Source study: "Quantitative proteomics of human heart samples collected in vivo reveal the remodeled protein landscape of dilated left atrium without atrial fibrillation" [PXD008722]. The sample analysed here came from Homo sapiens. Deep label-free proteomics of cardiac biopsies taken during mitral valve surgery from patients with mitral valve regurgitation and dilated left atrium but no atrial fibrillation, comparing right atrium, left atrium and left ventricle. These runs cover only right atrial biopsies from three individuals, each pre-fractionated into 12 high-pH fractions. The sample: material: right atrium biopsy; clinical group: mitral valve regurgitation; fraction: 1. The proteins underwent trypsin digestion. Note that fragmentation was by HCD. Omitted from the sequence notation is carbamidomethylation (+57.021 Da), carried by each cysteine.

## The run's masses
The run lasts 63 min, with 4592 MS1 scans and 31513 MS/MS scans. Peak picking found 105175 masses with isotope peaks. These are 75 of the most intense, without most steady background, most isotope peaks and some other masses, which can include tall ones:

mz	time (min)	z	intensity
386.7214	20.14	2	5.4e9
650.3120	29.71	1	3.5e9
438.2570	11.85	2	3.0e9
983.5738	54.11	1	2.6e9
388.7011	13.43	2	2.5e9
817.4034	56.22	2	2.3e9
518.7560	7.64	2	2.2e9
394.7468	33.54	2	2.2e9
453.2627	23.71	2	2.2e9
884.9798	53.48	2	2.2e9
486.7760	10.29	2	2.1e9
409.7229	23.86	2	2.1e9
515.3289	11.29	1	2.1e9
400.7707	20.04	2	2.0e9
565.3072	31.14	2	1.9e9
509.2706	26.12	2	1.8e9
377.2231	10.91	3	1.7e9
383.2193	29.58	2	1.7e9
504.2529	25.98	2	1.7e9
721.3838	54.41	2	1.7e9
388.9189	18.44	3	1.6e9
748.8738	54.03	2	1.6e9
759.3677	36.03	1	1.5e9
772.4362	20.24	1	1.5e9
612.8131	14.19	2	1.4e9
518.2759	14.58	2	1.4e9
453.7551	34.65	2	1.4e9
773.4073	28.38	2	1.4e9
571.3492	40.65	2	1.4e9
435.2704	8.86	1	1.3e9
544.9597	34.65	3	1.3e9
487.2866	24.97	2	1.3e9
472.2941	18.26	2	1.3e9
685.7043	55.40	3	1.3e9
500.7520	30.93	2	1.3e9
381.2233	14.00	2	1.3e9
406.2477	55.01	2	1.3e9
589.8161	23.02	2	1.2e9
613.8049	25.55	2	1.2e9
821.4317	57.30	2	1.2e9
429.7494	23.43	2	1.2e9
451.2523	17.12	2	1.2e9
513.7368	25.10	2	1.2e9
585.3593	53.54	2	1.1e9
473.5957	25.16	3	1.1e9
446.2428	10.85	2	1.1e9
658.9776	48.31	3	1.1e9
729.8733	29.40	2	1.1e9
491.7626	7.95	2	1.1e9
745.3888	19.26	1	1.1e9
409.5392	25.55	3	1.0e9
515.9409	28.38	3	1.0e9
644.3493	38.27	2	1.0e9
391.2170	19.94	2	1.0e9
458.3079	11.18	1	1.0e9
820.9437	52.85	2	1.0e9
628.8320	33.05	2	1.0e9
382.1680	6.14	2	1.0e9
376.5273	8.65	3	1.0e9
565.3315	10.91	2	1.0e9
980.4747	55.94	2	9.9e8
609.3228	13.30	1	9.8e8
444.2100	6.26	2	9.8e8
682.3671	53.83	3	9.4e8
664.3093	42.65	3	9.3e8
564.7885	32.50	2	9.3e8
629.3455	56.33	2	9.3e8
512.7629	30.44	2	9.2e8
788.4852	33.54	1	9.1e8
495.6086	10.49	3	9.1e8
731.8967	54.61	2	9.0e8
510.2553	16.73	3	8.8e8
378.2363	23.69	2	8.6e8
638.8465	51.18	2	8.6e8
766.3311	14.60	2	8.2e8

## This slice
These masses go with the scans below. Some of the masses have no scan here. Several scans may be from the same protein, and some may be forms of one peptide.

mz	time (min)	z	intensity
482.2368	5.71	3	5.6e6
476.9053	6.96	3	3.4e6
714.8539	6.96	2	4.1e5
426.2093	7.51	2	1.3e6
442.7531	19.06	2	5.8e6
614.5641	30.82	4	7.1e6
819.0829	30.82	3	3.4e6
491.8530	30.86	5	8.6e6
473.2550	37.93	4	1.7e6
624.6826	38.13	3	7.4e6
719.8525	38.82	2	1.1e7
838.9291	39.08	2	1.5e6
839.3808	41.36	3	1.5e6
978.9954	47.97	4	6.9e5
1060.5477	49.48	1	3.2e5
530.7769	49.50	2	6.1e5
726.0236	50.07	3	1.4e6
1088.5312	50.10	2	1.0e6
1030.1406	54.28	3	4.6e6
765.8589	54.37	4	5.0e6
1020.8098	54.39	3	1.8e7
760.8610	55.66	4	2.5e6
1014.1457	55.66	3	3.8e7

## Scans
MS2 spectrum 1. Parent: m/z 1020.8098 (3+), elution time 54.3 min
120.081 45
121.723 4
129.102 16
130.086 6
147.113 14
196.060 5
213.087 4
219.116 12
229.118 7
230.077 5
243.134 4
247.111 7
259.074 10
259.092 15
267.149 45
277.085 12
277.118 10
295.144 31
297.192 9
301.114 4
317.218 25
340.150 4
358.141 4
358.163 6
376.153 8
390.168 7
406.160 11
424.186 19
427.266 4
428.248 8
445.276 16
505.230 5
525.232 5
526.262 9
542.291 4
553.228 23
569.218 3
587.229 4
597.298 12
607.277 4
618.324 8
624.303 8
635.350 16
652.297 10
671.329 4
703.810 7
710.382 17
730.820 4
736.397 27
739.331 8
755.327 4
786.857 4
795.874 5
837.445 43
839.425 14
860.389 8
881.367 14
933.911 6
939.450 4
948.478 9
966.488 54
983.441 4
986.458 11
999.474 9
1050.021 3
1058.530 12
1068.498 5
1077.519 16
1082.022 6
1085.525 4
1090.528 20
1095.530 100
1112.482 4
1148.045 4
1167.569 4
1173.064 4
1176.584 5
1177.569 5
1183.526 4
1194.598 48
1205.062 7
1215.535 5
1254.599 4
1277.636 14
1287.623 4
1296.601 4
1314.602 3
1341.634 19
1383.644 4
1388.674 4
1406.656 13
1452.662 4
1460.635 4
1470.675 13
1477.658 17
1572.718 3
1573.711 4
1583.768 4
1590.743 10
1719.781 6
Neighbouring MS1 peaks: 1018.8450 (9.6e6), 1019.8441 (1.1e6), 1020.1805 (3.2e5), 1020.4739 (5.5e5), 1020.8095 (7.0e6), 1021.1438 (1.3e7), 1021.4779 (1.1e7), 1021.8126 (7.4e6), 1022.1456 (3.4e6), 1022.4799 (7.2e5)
Candidates:
1) FFEEVNDPAKNDALEM(ox)VEETTW(kyn)QGLK (0.90)
From: Very long-chain specific acyl-CoA dehydrogenase, mitochondrial (ACADVL, P49748)
Fragment annotation: imm F (120.08); y1-H2O (129.10); y1-NH3 (130.09); y1 (147.11); internal DP (213.09); internal M(ox)V-CO (219.12); internal EV (229.12); internal ND (230.08); internal LE (243.13); internal M(ox)V (247.11); internal EM(ox)-H2O (259.07); internal EE (259.09); a2 (267.15); internal EM(ox) (277.09); internal FE (277.12); b2 (295.14); internal PAK (297.19); internal NDA (301.11); y3 (317.22); internal EEV-H2O (340.15); internal EM(ox)V-H2O (358.14); internal EEV (358.16); internal EM(ox)V (376.15); internal LEM(ox) (390.17); internal FEE (406.16); b3 (424.19); y4-H2O (427.27); y4-NH3 (428.25); y4 (445.28); internal FEEV (505.23); a4 (525.23); internal PAKND (526.26); b4 (553.23); internal PAKNDA (597.30); y5-NH3 (618.32); a5 (624.30); y5 (635.35); b5 (652.30); b12++ (703.81); b13-NH3++ (730.82); y6 (736.40); b13++ (739.33); b14++ (795.87); y7 (837.45); b15++ (860.39); b7 (881.37); b16++ (933.91); y8-H2O (948.48); y8 (966.49); b17++ (983.44); prec-CH4SO+++ (999.47); y19-CH4SO++ (1058.53); y9-H2O (1077.52); y19-NH3++ (1082.02); y19++ (1090.53); y9 (1095.53); b19++ (1112.48); y20++ (1148.05); y21-CH4SO++ (1173.06); y10-H2O (1176.58); y10 (1194.60); y21++ (1205.06); y22++ (1254.60); y11-CH4SO (1277.64); y11 (1341.63); y24++ (1383.64); y12-H2O (1452.66); b13-NH3 (1460.64); y12 (1470.68); b13 (1477.66); b14-H2O (1572.72); b14-NH3 (1573.71); y13 (1583.77); b14 (1590.74); b15 (1719.78)

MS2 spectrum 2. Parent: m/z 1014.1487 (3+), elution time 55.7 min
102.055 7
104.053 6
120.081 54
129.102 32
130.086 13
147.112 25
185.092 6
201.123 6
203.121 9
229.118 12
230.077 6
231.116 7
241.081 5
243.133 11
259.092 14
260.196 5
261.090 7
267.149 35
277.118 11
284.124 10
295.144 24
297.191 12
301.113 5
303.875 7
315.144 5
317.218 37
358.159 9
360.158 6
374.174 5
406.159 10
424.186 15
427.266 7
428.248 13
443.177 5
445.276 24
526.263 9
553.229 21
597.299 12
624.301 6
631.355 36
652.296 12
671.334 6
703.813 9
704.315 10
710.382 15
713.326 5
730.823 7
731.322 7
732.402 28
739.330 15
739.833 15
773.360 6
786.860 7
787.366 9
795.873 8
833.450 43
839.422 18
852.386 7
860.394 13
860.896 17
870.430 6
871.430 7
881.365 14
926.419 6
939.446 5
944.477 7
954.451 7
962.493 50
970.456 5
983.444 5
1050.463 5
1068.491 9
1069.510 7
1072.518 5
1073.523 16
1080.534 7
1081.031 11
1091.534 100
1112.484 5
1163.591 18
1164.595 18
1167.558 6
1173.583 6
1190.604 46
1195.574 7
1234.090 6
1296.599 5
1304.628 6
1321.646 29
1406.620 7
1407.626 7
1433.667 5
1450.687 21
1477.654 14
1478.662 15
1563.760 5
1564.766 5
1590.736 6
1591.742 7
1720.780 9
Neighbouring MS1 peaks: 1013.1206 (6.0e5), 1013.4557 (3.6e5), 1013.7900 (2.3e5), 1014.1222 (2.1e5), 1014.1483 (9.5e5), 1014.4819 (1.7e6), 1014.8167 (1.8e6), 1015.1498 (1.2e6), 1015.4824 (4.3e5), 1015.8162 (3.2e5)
Against scan 1, this peptide measures about 19.98 Da lighter. The peaks in common include that scan's b13, b13++, b14, b14++, b15++, y1, y3 and y4. Shifted by that mass, divided by the ion's charge: that scan's y11 to 1321.65, y12 to 1450.69, y13 to 1563.76, y19++ to 1080.53.
Candidates:
1) FFEEVNDPAKNDALEMVEETTWQGLK (0.99)
From: Very long-chain specific acyl-CoA dehydrogenase, mitochondrial (ACADVL, P49748)
Fragment annotation: imm E (102.06); imm M (104.05); imm F (120.08); y1-H2O (129.10); y1-NH3 (130.09); y1 (147.11); internal EV-CO (201.12); internal MV-CO (203.12); internal EV (229.12); internal ND (230.08); internal MV (231.12); internal EE-H2O (241.08); internal LE (243.13); internal EE (259.09); y2 (260.20); internal EM (261.09); a2 (267.15); internal FE (277.12); internal DPA (284.12); b2 (295.14); internal PAK (297.19); internal NDA (301.11); internal WQ (315.14); y3 (317.22); internal EEV (358.16); internal EMV (360.16); internal LEM (374.17); internal FEE (406.16); b3 (424.19); y4-H2O (427.27); y4-NH3 (428.25); y4 (445.28); internal PAKND (526.26); b4 (553.23); internal PAKNDA (597.30); a5 (624.30); y5 (631.36); b5 (652.30); b12++ (703.81); b12++ isotope (704.32); b13-NH3++ (730.82); b13-NH3++ isotope (731.32); y6 (732.40); b13++ (739.33); b13++ isotope (739.83); b14-NH3++ (787.37); b14++ (795.87); y7 (833.45); b15++ (860.39); b15++ isotope (860.90); b7 (881.37); y8-H2O (944.48); y8 (962.49); y9-H2O (1073.52); y19++ (1080.53); y19++ isotope (1081.03); y9 (1091.53); y10-NH3 (1173.58); y10 (1190.60); y11-NH3 (1304.63); y11 (1321.65); b12 (1406.62); b12 isotope (1407.63); y12-NH3 (1433.67); y12 (1450.69); b13 (1477.65); b13 isotope (1478.66); y13 (1563.76); y13 isotope (1564.77); b14 (1590.74); b14 isotope (1591.74)

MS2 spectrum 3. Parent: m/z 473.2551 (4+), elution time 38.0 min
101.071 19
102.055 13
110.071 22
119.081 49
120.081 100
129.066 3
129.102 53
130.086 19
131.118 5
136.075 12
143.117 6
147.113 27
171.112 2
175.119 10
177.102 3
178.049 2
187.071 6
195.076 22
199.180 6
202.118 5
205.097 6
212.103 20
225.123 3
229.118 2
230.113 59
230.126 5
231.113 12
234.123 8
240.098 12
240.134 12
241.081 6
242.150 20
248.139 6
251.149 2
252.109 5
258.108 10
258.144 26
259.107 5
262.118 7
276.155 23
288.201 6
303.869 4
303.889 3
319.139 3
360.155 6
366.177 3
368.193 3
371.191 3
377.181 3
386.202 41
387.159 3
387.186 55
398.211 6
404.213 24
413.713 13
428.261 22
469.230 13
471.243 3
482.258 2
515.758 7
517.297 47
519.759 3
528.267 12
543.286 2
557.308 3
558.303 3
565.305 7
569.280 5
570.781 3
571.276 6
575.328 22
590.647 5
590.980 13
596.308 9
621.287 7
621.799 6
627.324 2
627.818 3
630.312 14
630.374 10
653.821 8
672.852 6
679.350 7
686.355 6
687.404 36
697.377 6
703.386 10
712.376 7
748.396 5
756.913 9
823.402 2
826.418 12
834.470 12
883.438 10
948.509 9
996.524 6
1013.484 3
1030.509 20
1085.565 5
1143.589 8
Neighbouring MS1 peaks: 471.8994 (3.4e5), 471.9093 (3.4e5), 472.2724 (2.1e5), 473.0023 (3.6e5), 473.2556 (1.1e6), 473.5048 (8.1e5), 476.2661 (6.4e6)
Candidates:
1) TQFGEKIHNFGLIQEK as its M+1 isotope (0.99)
From: Very long-chain specific acyl-CoA dehydrogenase, mitochondrial (ACADVL, P49748)
Fragment annotation: imm Q (101.07); imm E (102.06); imm H (110.07); imm F (120.08); y1-H2O (129.10); y1-NH3 (130.09); internal GL-CO (143.12); y1 (147.11); internal GL (171.11); internal FG-CO (177.10); internal GE (187.07); a2 (202.12); internal FG (205.10); b2-H2O (212.10); b2 (230.11); internal NF-CO (234.12); internal QE-H2O (240.10); internal IQ (242.15); internal IH (251.15); internal HN (252.11); internal QE (258.11); y2-H2O (258.14); internal NF (262.12); y2 (276.16); internal NFG (319.14); b3-NH3 (360.16); internal IQE (371.19); b3 (377.18); y3-H2O (386.20); y3-NH3 (387.19); y3 (404.21); b8++ (471.24); y4 (517.30); b9-NH3++ (519.76); b9++ (528.27); y9++ (543.29); b11-NH3++ (621.80); b11++ (630.31); y5 (630.37); y6 (687.40); y13-NH3++ (748.40); y13++ (756.91); y7 (834.47); y8 (948.51); y9 (1085.57)

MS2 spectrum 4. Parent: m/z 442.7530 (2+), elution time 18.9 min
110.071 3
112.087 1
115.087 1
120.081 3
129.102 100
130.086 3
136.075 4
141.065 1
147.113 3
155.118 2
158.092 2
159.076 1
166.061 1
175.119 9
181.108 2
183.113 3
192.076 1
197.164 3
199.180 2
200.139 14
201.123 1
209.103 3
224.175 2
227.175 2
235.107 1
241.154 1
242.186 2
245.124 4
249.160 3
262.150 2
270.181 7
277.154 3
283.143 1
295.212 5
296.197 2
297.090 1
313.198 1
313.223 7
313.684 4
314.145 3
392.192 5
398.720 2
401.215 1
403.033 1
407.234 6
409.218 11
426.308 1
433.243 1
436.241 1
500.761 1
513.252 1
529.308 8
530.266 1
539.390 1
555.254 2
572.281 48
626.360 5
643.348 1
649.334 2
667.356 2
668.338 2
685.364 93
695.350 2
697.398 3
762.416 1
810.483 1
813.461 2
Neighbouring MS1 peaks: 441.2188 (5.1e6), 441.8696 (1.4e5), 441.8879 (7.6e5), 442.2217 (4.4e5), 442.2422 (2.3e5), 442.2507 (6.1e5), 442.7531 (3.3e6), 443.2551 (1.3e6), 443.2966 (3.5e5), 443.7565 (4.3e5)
Candidates:
1) AKLYFSR (0.99)
From: Glycogen debranching enzyme (AGL, P35573)
Fragment annotation: imm R-NH3 (112.09); imm F (120.08); imm Y (136.08); y1-NH3 (158.09); y1 (175.12); b2-NH3 (183.11); b2 (200.14); internal FS (235.11); internal KL (242.19); y2-NH3 (245.12); internal LY-CO (249.16); y2 (262.15); internal LY (277.15); b3-H2O (295.21); b3-NH3 (296.20); b3 (313.22); y3-NH3 (392.19); y6-NH3++ (398.72); y6++ (407.23); y3 (409.22); y4-NH3 (555.25); y4 (572.28); y5-H2O (667.36); y5-NH3 (668.34); y5 (685.36); y6 (813.46)

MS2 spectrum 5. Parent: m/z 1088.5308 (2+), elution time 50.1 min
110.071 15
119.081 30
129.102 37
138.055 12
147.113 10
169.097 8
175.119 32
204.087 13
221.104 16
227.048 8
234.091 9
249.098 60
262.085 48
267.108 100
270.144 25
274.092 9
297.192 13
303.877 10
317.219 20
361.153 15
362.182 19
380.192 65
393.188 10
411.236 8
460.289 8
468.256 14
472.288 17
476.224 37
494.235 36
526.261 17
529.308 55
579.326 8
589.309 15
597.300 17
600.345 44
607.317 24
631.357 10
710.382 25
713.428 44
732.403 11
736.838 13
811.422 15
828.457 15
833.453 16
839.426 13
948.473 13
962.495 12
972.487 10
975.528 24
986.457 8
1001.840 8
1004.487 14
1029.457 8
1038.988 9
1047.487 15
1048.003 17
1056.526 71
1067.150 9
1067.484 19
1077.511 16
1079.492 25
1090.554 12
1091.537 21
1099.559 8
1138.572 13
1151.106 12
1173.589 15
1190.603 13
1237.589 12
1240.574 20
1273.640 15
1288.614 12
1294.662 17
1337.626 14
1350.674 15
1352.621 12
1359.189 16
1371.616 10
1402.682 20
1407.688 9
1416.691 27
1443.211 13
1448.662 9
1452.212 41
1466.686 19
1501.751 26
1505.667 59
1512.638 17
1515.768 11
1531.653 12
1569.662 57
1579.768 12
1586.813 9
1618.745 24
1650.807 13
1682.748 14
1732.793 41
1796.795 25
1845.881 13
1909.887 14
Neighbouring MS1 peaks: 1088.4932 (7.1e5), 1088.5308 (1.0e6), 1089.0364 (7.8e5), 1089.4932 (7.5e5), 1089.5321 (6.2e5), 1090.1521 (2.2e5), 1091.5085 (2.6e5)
Compared with scan 2, the neutral mass is about 864.38 Da lighter. Recurring here: that scan's y1, y3, y5, y6, y7, y8, y9 and y10.
Candidates:
1) PAKNDALEM(ox)VEETTWQGLK (0.99)
From: Very long-chain specific acyl-CoA dehydrogenase, mitochondrial (ACADVL, P49748)
Fragment annotation: y1-H2O (129.10); y1 (147.11); b2 (169.10); b3 (297.19); y3 (317.22); b4 (411.24); b5 (526.26); b6 (597.30); y5 (631.36); b7 (710.38); y6 (732.40); y7 (833.45); b8 (839.43); y8 (962.50); y17-CH4SO++ (972.49); b9 (986.46); y17++ (1004.49); y9 (1091.54); y10-NH3 (1173.59); y10 (1190.60); y11-CH4SO (1273.64); y12-CH4SO (1402.68); y12-H2O (1448.66); y12 (1466.69); y13-CH4SO (1515.77); y13 (1579.77); y14-CH4SO (1586.81); y14 (1650.81)

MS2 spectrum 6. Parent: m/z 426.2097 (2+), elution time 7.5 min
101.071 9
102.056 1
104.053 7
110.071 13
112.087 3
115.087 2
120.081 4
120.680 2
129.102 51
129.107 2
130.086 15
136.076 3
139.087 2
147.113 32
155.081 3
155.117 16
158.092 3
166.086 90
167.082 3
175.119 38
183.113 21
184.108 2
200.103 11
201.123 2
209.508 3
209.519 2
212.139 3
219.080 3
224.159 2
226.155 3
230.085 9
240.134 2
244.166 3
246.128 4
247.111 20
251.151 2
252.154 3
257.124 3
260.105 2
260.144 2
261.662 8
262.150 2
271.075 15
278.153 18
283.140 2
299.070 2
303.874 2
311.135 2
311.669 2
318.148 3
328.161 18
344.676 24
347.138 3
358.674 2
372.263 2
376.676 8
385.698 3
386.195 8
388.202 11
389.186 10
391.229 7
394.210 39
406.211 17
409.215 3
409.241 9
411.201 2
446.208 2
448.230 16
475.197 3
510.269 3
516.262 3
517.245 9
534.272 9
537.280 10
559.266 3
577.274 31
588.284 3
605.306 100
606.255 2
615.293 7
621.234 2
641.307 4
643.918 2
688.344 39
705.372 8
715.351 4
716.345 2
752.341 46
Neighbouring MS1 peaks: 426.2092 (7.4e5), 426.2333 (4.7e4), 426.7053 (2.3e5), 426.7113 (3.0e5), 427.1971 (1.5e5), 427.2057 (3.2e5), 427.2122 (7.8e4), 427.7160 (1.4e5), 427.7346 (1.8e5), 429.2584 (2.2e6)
Candidates:
1) VM(ox)AQQMK (0.99)
From: Inactive phospholipase C-like protein 1 (PLCL1, Q15111)
Fragment annotation: imm Q (101.07); imm M (104.05); y1-H2O (129.10); y1-NH3 (130.09); y1 (147.11); b2-CH4SO (183.11); b2 (247.11); y2-H2O (260.14); y2 (278.15); b3 (318.15); internal AQQ (328.16); y6-CH4SO++ (344.68); internal M(ox)AQ (347.14); y6++ (376.68); y3-H2O (388.20); y3-NH3 (389.19); prec-CH4SO++ (394.21); y3 (406.21); b4 (446.21); internal M(ox)AQQ (475.20); b5-CH4SO (510.27); y4-H2O (516.26); y4-NH3 (517.25); y4 (534.27); y5-NH3 (588.28); y5 (605.31); b6-CH4SO (641.31); y6-CH4SO (688.34); y6 (752.34)

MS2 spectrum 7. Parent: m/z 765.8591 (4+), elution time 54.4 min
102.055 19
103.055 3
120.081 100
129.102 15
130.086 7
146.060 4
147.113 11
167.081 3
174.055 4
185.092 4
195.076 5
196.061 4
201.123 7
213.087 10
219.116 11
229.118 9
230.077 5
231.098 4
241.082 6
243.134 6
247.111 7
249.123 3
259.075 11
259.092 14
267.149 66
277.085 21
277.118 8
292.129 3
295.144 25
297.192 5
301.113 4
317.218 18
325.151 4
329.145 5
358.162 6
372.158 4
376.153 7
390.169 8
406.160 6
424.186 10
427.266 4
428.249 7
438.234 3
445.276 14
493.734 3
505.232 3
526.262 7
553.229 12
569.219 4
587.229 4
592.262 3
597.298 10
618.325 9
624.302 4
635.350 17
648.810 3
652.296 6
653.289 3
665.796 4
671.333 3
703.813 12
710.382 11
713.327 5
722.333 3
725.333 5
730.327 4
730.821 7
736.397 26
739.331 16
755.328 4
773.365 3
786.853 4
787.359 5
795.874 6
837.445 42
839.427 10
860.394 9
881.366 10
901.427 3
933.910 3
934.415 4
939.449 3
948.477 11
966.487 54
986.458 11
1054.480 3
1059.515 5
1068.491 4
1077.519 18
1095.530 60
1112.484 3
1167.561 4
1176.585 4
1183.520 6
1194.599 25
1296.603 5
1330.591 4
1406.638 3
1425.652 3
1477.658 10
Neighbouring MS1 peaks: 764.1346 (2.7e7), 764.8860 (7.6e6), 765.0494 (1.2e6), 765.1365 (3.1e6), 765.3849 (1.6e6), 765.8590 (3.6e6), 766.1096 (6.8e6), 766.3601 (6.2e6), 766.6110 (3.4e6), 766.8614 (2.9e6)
The same neutral mass as scan 1, in a different charge state and at about the same time. Shared peaks include that scan's y3, y4, y5, y6, y7, y8, y9 and y10.
Candidates:
1) FFEEVNDPAKNDALEM(ox)VEETTW(kyn)QGLK (0.90)
From: Very long-chain specific acyl-CoA dehydrogenase, mitochondrial (ACADVL, P49748)
Fragment annotation: imm E (102.06); imm F (120.08); y1-H2O (129.10); y1-NH3 (130.09); y1 (147.11); internal DP-CO (185.09); internal EV-CO (201.12); internal DP (213.09); internal M(ox)V-CO (219.12); internal EV (229.12); internal ND (230.08); internal ET (231.10); internal EE-H2O (241.08); internal LE (243.13); internal M(ox)V (247.11); internal FE-CO (249.12); internal EM(ox)-H2O (259.08); internal EE (259.09); a2 (267.15); internal EM(ox) (277.09); internal FE (277.12); internal TW(kyn) (292.13); b2 (295.14); internal PAK (297.19); internal NDA (301.11); y3 (317.22); internal VND (329.15); internal EEV (358.16); internal LEM(ox)-H2O (372.16); internal EM(ox)V (376.15); internal LEM(ox) (390.17); internal FEE (406.16); b3 (424.19); y4-H2O (427.27); y4-NH3 (428.25); y4 (445.28); internal FEEV (505.23); internal PAKND (526.26); b4 (553.23); internal PAKNDA (597.30); y5-NH3 (618.33); a5 (624.30); y5 (635.35); b5 (652.30); b12++ (703.81); b13-H2O++ (730.33); b13-NH3++ (730.82); y6 (736.40); b13++ (739.33); b14-NH3++ (787.36); b14++ (795.87); y7 (837.45); b15++ (860.39); b7 (881.37); b16++ (933.91); b16++ isotope (934.42); y8-H2O (948.48); y8 (966.49); y9-H2O (1077.52); y9 (1095.53); b19++ (1112.48); y10-H2O (1176.59); y10 (1194.60); b13 (1477.66)

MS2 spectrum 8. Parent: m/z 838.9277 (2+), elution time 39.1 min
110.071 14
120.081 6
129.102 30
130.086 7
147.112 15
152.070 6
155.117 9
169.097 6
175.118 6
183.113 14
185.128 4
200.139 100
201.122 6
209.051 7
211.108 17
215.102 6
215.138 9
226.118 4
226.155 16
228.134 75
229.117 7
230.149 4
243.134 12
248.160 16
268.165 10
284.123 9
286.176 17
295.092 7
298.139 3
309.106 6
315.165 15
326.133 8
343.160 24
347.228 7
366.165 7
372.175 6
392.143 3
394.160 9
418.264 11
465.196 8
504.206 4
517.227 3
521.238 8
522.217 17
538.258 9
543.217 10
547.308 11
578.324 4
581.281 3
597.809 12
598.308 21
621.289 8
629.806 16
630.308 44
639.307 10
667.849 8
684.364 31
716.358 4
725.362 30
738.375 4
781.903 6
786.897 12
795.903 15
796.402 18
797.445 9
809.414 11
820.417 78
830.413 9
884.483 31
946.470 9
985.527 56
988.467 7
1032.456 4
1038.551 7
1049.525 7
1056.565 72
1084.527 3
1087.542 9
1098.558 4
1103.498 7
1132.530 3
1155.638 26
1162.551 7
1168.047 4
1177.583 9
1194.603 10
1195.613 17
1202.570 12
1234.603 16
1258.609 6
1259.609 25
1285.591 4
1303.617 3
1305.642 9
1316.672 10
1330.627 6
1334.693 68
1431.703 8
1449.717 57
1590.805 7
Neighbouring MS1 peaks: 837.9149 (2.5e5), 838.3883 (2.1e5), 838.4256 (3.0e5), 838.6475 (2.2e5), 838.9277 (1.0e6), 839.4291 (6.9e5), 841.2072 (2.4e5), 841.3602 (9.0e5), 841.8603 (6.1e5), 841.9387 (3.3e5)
Candidates: unknown

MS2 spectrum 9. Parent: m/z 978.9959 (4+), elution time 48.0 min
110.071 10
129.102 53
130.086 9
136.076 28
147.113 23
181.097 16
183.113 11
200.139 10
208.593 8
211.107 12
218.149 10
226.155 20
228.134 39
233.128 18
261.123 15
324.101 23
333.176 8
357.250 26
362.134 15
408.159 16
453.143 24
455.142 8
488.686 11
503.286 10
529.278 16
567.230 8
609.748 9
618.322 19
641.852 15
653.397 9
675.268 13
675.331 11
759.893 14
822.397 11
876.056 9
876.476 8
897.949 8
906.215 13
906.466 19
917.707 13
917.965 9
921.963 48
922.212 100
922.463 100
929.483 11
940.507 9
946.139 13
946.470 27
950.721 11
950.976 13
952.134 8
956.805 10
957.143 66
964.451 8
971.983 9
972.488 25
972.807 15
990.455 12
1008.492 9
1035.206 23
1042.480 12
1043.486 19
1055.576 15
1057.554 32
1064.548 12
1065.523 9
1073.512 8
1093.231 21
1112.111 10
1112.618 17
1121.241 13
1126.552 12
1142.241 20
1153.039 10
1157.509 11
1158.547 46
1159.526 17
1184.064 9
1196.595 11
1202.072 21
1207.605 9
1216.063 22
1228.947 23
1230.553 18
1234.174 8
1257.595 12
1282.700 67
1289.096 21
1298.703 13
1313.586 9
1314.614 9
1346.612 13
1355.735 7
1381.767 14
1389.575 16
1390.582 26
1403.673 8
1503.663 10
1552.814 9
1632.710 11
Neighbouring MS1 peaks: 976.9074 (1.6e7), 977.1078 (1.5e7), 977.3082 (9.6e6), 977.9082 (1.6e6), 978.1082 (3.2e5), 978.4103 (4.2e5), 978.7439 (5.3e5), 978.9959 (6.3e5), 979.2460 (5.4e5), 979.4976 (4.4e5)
Candidates:
1) INPYM(ox)SSPCHIEMILTEKEQIVPKPEEEVAQKK as its M+1 isotope (0.75)
2) none of these (0.25)
From: Large ribosomal subunit protein uL22 (RPL17, P18621), if the peptide is right
Fragment annotation: imm H (110.07); y1-H2O (129.10); y1-NH3 (130.09); imm Y (136.08); y1 (147.11); a2 (200.14); b2-NH3 (211.11); b2 (228.13); internal PYM(ox) (408.16); y9++ (529.28); y11++ (641.85); y15++ (876.48); y31++++ (921.96); y31++++ isotope (922.21); y31++++ 2nd isotope (922.46); y26+++ (1035.21); y18++ (1055.58); y9 (1057.55); y28+++ (1093.23); y19++ (1112.11); y19++ isotope (1112.62); y29+++ (1142.24); y30+++ (1196.60); y31+++ (1228.95); y21++ (1234.17); b21-NH3++ (1257.60); y11 (1282.70); y22++ (1298.70); y12 (1381.77)

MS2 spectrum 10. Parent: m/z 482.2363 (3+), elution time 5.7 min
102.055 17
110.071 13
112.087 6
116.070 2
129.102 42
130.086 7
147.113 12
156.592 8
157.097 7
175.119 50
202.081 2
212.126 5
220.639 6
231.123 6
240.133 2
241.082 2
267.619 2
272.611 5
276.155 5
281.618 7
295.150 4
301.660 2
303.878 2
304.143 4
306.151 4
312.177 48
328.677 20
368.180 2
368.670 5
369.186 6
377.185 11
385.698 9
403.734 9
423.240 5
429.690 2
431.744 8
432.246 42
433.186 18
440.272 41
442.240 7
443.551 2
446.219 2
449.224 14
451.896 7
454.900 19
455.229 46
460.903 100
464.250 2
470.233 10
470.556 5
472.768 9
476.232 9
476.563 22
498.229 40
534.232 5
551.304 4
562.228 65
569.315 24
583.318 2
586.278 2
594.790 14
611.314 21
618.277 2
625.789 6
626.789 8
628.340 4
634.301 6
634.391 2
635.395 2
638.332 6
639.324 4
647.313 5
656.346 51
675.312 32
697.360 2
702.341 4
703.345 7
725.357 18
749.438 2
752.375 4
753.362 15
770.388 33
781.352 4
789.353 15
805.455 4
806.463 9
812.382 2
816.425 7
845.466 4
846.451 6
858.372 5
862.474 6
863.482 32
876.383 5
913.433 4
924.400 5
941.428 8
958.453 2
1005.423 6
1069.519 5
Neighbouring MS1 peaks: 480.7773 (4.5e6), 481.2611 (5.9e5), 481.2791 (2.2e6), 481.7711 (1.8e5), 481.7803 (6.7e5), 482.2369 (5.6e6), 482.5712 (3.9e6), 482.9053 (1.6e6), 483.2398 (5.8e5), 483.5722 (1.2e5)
Candidates:
1) RM(ox)EELNSEKHR (0.99)
From: Glycogen debranching enzyme (AGL, P35573)
Fragment annotation: imm E (102.06); imm H (110.07); imm R-NH3 (112.09); y2++ (156.59); y1 (175.12); internal NS (202.08); y3-NH3++ (212.13); y3++ (220.64); b4-H2O++ (272.61); y4-H2O++ (276.16); b4++ (281.62); y2-NH3 (295.15); b2 (304.14); y2 (312.18); y5++ (328.68); b3-CH4SO (369.19); y6-NH3++ (377.19); y6++ (385.70); b7-H2O++ (429.69); b3 (433.19); y3 (440.27); y7++ (442.24); prec-CH4SO+++ (460.90); prec-H2O+++ (476.23); prec-NH3+++ (476.56); b4-CH4SO (498.23); a4 (534.23); y4-H2O (551.30); b4 (562.23); y4 (569.32); b5-CH4SO (611.31); b10-H2O++ (626.79); y5-H2O (638.33); y5-NH3 (639.32); a5 (647.31); y5 (656.35); b5 (675.31); b6-CH4SO (725.36); y6-H2O (752.38); y6-NH3 (753.36); y6 (770.39); b6 (789.35); b7-H2O (858.37); b7 (876.38); b8-CH4SO (941.43); b8 (1005.42); b9-CH4SO (1069.52)

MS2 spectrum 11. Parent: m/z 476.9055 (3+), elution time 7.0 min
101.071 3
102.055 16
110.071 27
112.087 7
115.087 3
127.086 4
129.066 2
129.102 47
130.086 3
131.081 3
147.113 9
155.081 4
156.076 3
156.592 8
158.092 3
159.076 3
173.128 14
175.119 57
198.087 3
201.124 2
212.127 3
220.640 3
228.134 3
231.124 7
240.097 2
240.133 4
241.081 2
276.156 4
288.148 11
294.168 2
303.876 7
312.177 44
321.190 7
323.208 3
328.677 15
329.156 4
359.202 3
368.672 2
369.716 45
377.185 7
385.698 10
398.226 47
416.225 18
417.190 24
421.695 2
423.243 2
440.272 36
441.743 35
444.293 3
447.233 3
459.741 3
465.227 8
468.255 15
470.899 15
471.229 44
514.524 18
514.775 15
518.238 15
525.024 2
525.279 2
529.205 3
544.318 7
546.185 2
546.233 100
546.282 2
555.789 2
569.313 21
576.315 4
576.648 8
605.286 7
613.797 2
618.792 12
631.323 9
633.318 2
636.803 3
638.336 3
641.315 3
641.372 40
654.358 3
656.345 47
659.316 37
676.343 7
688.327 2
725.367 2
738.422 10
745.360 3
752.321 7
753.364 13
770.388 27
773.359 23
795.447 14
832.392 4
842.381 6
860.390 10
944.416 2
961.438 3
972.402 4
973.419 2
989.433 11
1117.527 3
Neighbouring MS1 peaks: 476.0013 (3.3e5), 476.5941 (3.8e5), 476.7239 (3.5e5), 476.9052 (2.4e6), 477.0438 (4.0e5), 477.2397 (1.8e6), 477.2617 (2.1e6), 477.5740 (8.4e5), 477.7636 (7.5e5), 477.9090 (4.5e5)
Relative to scan 10, this peptide measures about 15.99 Da lighter. The peaks in common include that scan's y2++, y3, y3++, y4, y5, y5++, y6 and y6++. Moved by the same mass: scan 10's b2 to 288.15, b3 to 417.19, b4 to 546.23, b5 to 659.32, b6 to 773.36.
Candidates:
1) RMEELNSEKHR (0.99)
From: Glycogen debranching enzyme (AGL, P35573)
Fragment annotation: imm E (102.06); imm H (110.07); imm R-NH3 (112.09); y2++ (156.59); y1-NH3 (158.09); y1 (175.12); y3-NH3++ (212.13); y3++ (220.64); internal LN (228.13); y4-H2O++ (276.16); b2 (288.15); y2-H2O (294.17); y2 (312.18); y5++ (328.68); y6-NH3++ (377.19); y6++ (385.70); b3 (417.19); b7-H2O++ (421.70); y3-NH3 (423.24); y3 (440.27); prec-H2O+++ (470.90); prec-NH3+++ (471.23); a4 (518.24); b4-NH3 (529.21); b4 (546.23); y4 (569.31); b10-H2O++ (618.79); a5 (631.32); y10++ (636.80); y5-H2O (638.34); y5 (656.35); b5 (659.32); a6 (745.36); y6-NH3 (753.36); y6 (770.39); b6 (773.36); a7 (832.39); b7-H2O (842.38); b7 (860.39); a8 (961.44); b8-NH3 (972.40); b8 (989.43); b9 (1117.53)

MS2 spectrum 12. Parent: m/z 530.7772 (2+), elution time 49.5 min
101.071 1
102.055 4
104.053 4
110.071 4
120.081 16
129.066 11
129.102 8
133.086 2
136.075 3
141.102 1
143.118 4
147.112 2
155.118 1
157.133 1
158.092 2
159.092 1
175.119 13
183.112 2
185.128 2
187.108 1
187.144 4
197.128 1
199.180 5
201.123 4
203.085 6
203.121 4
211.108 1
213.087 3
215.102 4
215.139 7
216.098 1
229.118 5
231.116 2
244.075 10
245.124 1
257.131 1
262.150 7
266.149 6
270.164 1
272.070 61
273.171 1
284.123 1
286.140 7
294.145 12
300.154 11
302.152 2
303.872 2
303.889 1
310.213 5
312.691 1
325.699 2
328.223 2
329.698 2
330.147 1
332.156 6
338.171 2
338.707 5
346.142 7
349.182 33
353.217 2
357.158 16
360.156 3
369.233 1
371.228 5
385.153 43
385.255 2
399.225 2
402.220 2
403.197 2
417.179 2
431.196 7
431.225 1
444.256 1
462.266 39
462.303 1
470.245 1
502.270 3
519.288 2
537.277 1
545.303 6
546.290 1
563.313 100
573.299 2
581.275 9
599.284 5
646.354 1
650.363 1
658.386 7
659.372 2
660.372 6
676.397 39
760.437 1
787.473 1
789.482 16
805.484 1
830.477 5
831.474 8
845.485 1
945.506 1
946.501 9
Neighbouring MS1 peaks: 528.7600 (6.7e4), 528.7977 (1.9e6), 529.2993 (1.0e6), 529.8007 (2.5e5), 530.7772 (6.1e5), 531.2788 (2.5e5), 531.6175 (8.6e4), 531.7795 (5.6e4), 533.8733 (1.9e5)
Candidates:
1) (pyro)-QCLLTLSSR (0.99)
From: Inactive phospholipase C-like protein 1 (PLCL1, Q15111)
Fragment annotation: imm Q (101.07); y1-NH3 (158.09); y1 (175.12); internal LS-H2O (183.11); internal LT-CO (187.14); internal LT-H2O (197.13); internal LS (201.12); internal LT (215.14); a2 (244.08); y2-NH3 (245.12); y2 (262.15); b2 (272.07); internal LLT-H2O (310.21); internal LLT (328.22); y6-H2O++ (329.70); y3-NH3 (332.16); y3 (349.18); a3 (357.16); b3 (385.15); y4-H2O (444.26); y4 (462.27); y5-H2O (545.30); y5-NH3 (546.29); y5 (563.31); b5-H2O (581.28); b5 (599.28); y6-H2O (658.39); y6-NH3 (659.37); y6 (676.40); y7 (789.48)

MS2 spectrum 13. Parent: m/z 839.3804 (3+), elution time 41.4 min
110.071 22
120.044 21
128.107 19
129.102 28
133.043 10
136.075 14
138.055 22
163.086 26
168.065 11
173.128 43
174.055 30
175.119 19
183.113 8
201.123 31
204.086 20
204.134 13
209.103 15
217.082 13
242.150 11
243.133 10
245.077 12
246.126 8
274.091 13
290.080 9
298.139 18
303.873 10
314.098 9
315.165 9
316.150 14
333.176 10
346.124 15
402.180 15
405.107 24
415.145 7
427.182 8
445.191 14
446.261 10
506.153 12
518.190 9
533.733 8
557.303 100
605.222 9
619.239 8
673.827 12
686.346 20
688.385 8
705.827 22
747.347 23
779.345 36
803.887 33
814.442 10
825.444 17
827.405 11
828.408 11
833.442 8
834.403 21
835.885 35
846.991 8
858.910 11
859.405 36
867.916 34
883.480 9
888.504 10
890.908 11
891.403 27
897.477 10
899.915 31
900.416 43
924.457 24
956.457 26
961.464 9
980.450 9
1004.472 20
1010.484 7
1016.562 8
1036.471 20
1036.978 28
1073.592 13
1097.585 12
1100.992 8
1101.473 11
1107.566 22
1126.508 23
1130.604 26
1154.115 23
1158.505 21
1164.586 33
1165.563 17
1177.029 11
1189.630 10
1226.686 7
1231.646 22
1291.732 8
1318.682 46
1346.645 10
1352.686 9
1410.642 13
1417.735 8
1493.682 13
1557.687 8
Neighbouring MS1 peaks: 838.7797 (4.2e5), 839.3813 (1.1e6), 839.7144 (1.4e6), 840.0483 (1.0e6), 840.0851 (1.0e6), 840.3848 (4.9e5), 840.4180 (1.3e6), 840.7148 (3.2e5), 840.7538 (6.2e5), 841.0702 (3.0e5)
Candidates:
1) VTDECIQIM(ox)GGMGFM(ox)KEPGVER (0.98)
From: Very long-chain specific acyl-CoA dehydrogenase, mitochondrial (ACADVL, P49748)
Fragment annotation: imm C(cam) (133.04); a2 (173.13); y1 (175.12); b2-H2O (183.11); b2 (201.12); b3-H2O (298.14); b3 (316.15); internal TDE (346.12); internal CIQ (402.18); internal DEC (405.11); b4-H2O (427.18); b4 (445.19); internal TDEC (506.15); internal DECI (518.19); y5 (557.30); b5 (605.22); y13-CH4SO++ (673.83); y6 (686.35); y13++ (705.83); y14-CH4SO++ (747.35); y14++ (779.35); y15-CH4SO++ (803.89); y7 (814.44); y15++ (835.89); y16-CH4SO++ (867.92); y16-H2O++ (890.91); y16-NH3++ (891.40); y8-CH4SO (897.48); y16++ (899.92); y16++ isotope (900.42); y17-CH4SO++ (924.46); y17++ (956.46); y18-CH4SO++ (1004.47); y18++ (1036.47); y18++ isotope (1036.98); y19++ (1100.99); y20-CH4SO++ (1126.51); y20++ (1158.51); y10 (1165.56); y13-CH4SO (1346.65); y13 (1410.64); y14-CH4SO (1493.68); y14 (1557.69)

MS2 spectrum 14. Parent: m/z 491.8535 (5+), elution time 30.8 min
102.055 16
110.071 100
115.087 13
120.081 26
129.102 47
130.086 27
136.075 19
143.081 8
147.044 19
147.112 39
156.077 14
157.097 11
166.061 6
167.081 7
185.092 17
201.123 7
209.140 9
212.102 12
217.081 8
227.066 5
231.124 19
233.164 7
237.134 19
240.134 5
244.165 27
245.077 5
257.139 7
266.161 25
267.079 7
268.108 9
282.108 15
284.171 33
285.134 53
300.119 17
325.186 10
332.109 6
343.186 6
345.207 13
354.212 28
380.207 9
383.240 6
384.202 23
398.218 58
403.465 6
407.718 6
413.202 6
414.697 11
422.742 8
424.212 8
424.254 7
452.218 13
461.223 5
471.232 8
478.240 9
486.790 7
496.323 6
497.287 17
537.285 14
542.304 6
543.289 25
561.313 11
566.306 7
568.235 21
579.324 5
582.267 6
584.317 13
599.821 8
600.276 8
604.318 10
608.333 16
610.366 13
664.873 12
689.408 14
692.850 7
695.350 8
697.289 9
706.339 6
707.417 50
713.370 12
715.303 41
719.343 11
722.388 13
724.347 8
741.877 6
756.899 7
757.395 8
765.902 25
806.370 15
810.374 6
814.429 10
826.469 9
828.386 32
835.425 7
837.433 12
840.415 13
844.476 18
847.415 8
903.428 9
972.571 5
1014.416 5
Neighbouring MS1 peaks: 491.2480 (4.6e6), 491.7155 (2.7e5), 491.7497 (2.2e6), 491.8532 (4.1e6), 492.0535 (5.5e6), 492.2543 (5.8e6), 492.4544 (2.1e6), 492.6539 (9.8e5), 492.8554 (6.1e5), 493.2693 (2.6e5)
Candidates:
1) LFHVSEDPSDLNEKHPNLVHK (0.99)
From: Glycogen debranching enzyme (AGL, P35573)
Fragment annotation: imm E (102.06); imm H (110.07); imm F (120.08); y1-H2O (129.10); y1-NH3 (130.09); y1 (147.11); internal PS-CO (157.10); internal PS-H2O (167.08); internal PS (185.09); internal HV-CO (209.14); internal PN (212.10); internal SE (217.08); internal ED-H2O (227.07); a2 (233.16); internal HV (237.13); internal ED (245.08); internal FH-CO (257.14); y2-H2O (266.16); internal DPS-H2O (282.11); y2 (284.17); internal FH (285.13); internal DPS (300.12); internal PNL (325.19); internal SED (332.11); y6++ (354.21); b3-H2O (380.21); y3 (383.24); internal FHV (384.20); b3 (398.22); internal PSDL (413.20); b7++ (414.70); y7++ (422.74); internal PNLV (424.25); internal FHVS (471.23); y8++ (486.79); y4 (496.32); b4 (497.29); y9-H2O++ (542.30); y14+++ (543.29); internal PNLVH (561.31); b5-H2O (566.31); b5 (584.32); y10-NH3++ (599.82); y10++ (608.33); y5 (610.37); y11++ (664.87); b6-H2O (695.35); y6 (707.42); y12++ (722.39); y13-H2O++ (756.90); y13-NH3++ (757.40); y13++ (765.90); b7-H2O (810.37); y14++ (814.43); b7 (828.39); y7 (844.48); y8 (972.57)

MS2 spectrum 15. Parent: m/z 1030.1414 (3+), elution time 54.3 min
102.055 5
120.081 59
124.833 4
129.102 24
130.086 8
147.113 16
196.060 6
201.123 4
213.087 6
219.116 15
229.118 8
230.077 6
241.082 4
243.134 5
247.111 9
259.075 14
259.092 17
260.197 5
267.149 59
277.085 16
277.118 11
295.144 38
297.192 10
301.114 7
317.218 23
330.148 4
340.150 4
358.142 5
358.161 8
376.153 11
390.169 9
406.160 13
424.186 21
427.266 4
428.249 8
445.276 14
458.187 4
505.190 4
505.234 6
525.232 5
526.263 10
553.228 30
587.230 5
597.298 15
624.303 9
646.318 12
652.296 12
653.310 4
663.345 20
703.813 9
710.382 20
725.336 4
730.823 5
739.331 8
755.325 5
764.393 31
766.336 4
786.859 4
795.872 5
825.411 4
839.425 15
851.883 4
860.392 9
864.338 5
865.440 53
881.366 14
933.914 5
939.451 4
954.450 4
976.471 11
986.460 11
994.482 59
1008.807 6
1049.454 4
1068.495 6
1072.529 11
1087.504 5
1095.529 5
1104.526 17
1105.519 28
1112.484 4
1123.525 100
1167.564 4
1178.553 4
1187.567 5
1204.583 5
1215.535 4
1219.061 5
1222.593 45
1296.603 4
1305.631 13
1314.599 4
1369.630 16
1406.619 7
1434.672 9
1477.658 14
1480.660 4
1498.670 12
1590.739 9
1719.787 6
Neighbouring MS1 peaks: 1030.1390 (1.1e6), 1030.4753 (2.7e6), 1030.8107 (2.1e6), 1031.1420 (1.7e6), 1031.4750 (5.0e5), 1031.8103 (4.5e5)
Against scan 1, the neutral mass is about 27.99 Da heavier. Recurring here: that scan's b14++, b15, b15++, b16++, b19++, y1, y3 and y4. Moved by the same mass: that scan's y5 to 663.35, y6 to 764.39, y7 to 865.44, y8 to 994.48, y9 to 1123.53.
Candidates:
1) FFEEVNDPAKNDALEM(ox)VEETTW(diox)QGLK (0.90)
From: Very long-chain specific acyl-CoA dehydrogenase, mitochondrial (ACADVL, P49748)
Fragment annotation: imm E (102.06); imm F (120.08); y1-H2O (129.10); y1-NH3 (130.09); y1 (147.11); internal EV-CO (201.12); internal DP (213.09); internal M(ox)V-CO (219.12); internal EV (229.12); internal ND (230.08); internal EE-H2O (241.08); internal LE (243.13); internal M(ox)V (247.11); internal EM(ox)-H2O (259.08); internal EE (259.09); y2 (260.20); a2 (267.15); internal EM(ox) (277.09); internal FE (277.12); b2 (295.14); internal PAK (297.19); internal NDA (301.11); y3 (317.22); internal EEV-H2O (340.15); internal EM(ox)V-H2O (358.14); internal EEV (358.16); internal EM(ox)V (376.15); internal LEM(ox) (390.17); internal FEE (406.16); b3 (424.19); y4-H2O (427.27); y4-NH3 (428.25); y4 (445.28); internal EVND (458.19); a4 (525.23); internal PAKND (526.26); b4 (553.23); internal PAKNDA (597.30); a5 (624.30); y5-NH3 (646.32); b5 (652.30); y5 (663.35); b12++ (703.81); b13-NH3++ (730.82); b13++ (739.33); y6 (764.39); b6 (766.34); b14++ (795.87); b15-NH3++ (851.88); b15++ (860.39); b7-NH3 (864.34); y7 (865.44); b7 (881.37); b16++ (933.91); y8-H2O (976.47); y8 (994.48); prec-CH4SO+++ (1008.81); b9 (1049.45); y19-CH4SO++ (1072.53); y19-H2O++ (1095.53); y19++ (1104.53); y9-H2O (1105.52); b19++ (1112.48); y9 (1123.53); y10-H2O (1204.58); y21++ (1219.06); y10 (1222.59); y11-CH4SO (1305.63); y11 (1369.63); b12 (1406.62); y12-CH4SO (1434.67); b13 (1477.66); y12-H2O (1480.66); y12 (1498.67); b14 (1590.74); b15 (1719.79)

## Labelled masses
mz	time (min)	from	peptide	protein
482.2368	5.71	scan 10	RM(ox)EELNSEKHR	AGL
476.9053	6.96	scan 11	RMEELNSEKHR	AGL
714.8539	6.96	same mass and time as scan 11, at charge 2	RMEELNSEKHR	AGL
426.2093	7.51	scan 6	VM(ox)AQQMK	PLCL1
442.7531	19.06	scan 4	AKLYFSR	AGL
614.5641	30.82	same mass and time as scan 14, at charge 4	LFHVSEDPSDLNEKHPNLVHK	AGL
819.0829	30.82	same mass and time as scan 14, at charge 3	LFHVSEDPSDLNEKHPNLVHK	AGL
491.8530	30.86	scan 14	LFHVSEDPSDLNEKHPNLVHK	AGL
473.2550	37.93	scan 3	TQFGEKIHNFGLIQEK as its M+1 isotope	ACADVL
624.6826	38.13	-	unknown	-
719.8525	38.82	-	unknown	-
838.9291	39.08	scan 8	unknown	-
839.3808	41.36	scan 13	VTDECIQIM(ox)GGMGFM(ox)KEPGVER	ACADVL
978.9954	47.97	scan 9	INPYM(ox)SSPCHIEMILTEKEQIVPKPEEEVAQKK as its M+1 isotope (uncertain)	RPL17, if the peptide is right
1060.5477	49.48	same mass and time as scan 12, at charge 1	(pyro)-QCLLTLSSR	PLCL1
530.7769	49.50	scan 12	(pyro)-QCLLTLSSR	PLCL1
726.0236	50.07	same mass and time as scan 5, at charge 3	PAKNDALEM(ox)VEETTWQGLK	ACADVL
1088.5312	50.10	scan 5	PAKNDALEM(ox)VEETTWQGLK	ACADVL
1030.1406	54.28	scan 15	FFEEVNDPAKNDALEM(ox)VEETTW(diox)QGLK	ACADVL
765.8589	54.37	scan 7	FFEEVNDPAKNDALEM(ox)VEETTW(kyn)QGLK	ACADVL
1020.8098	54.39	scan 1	FFEEVNDPAKNDALEM(ox)VEETTW(kyn)QGLK	ACADVL
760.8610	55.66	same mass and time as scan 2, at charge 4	FFEEVNDPAKNDALEMVEETTWQGLK	ACADVL
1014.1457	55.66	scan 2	FFEEVNDPAKNDALEMVEETTWQGLK	ACADVL

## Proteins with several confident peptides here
- Scans 1, 2, 3, 5, 7, 13 and 15: 4 peptides of Very long-chain specific acyl-CoA dehydrogenase, mitochondrial (ACADVL, P49748). These scans cover residues 112-137, 367-382 and 429-450 of its 655 residues.
- Scans 4, 10, 11 and 14: 3 peptides of Glycogen debranching enzyme (AGL, P35573). These scans cover residues 377-387, 1338-1358 and 1461-1467 of its 1532 residues.
- Scans 6 and 12: 2 peptides of Inactive phospholipase C-like protein 1 (PLCL1, Q15111). These scans cover residues 502-508 and 925-933 of its 1095 residues.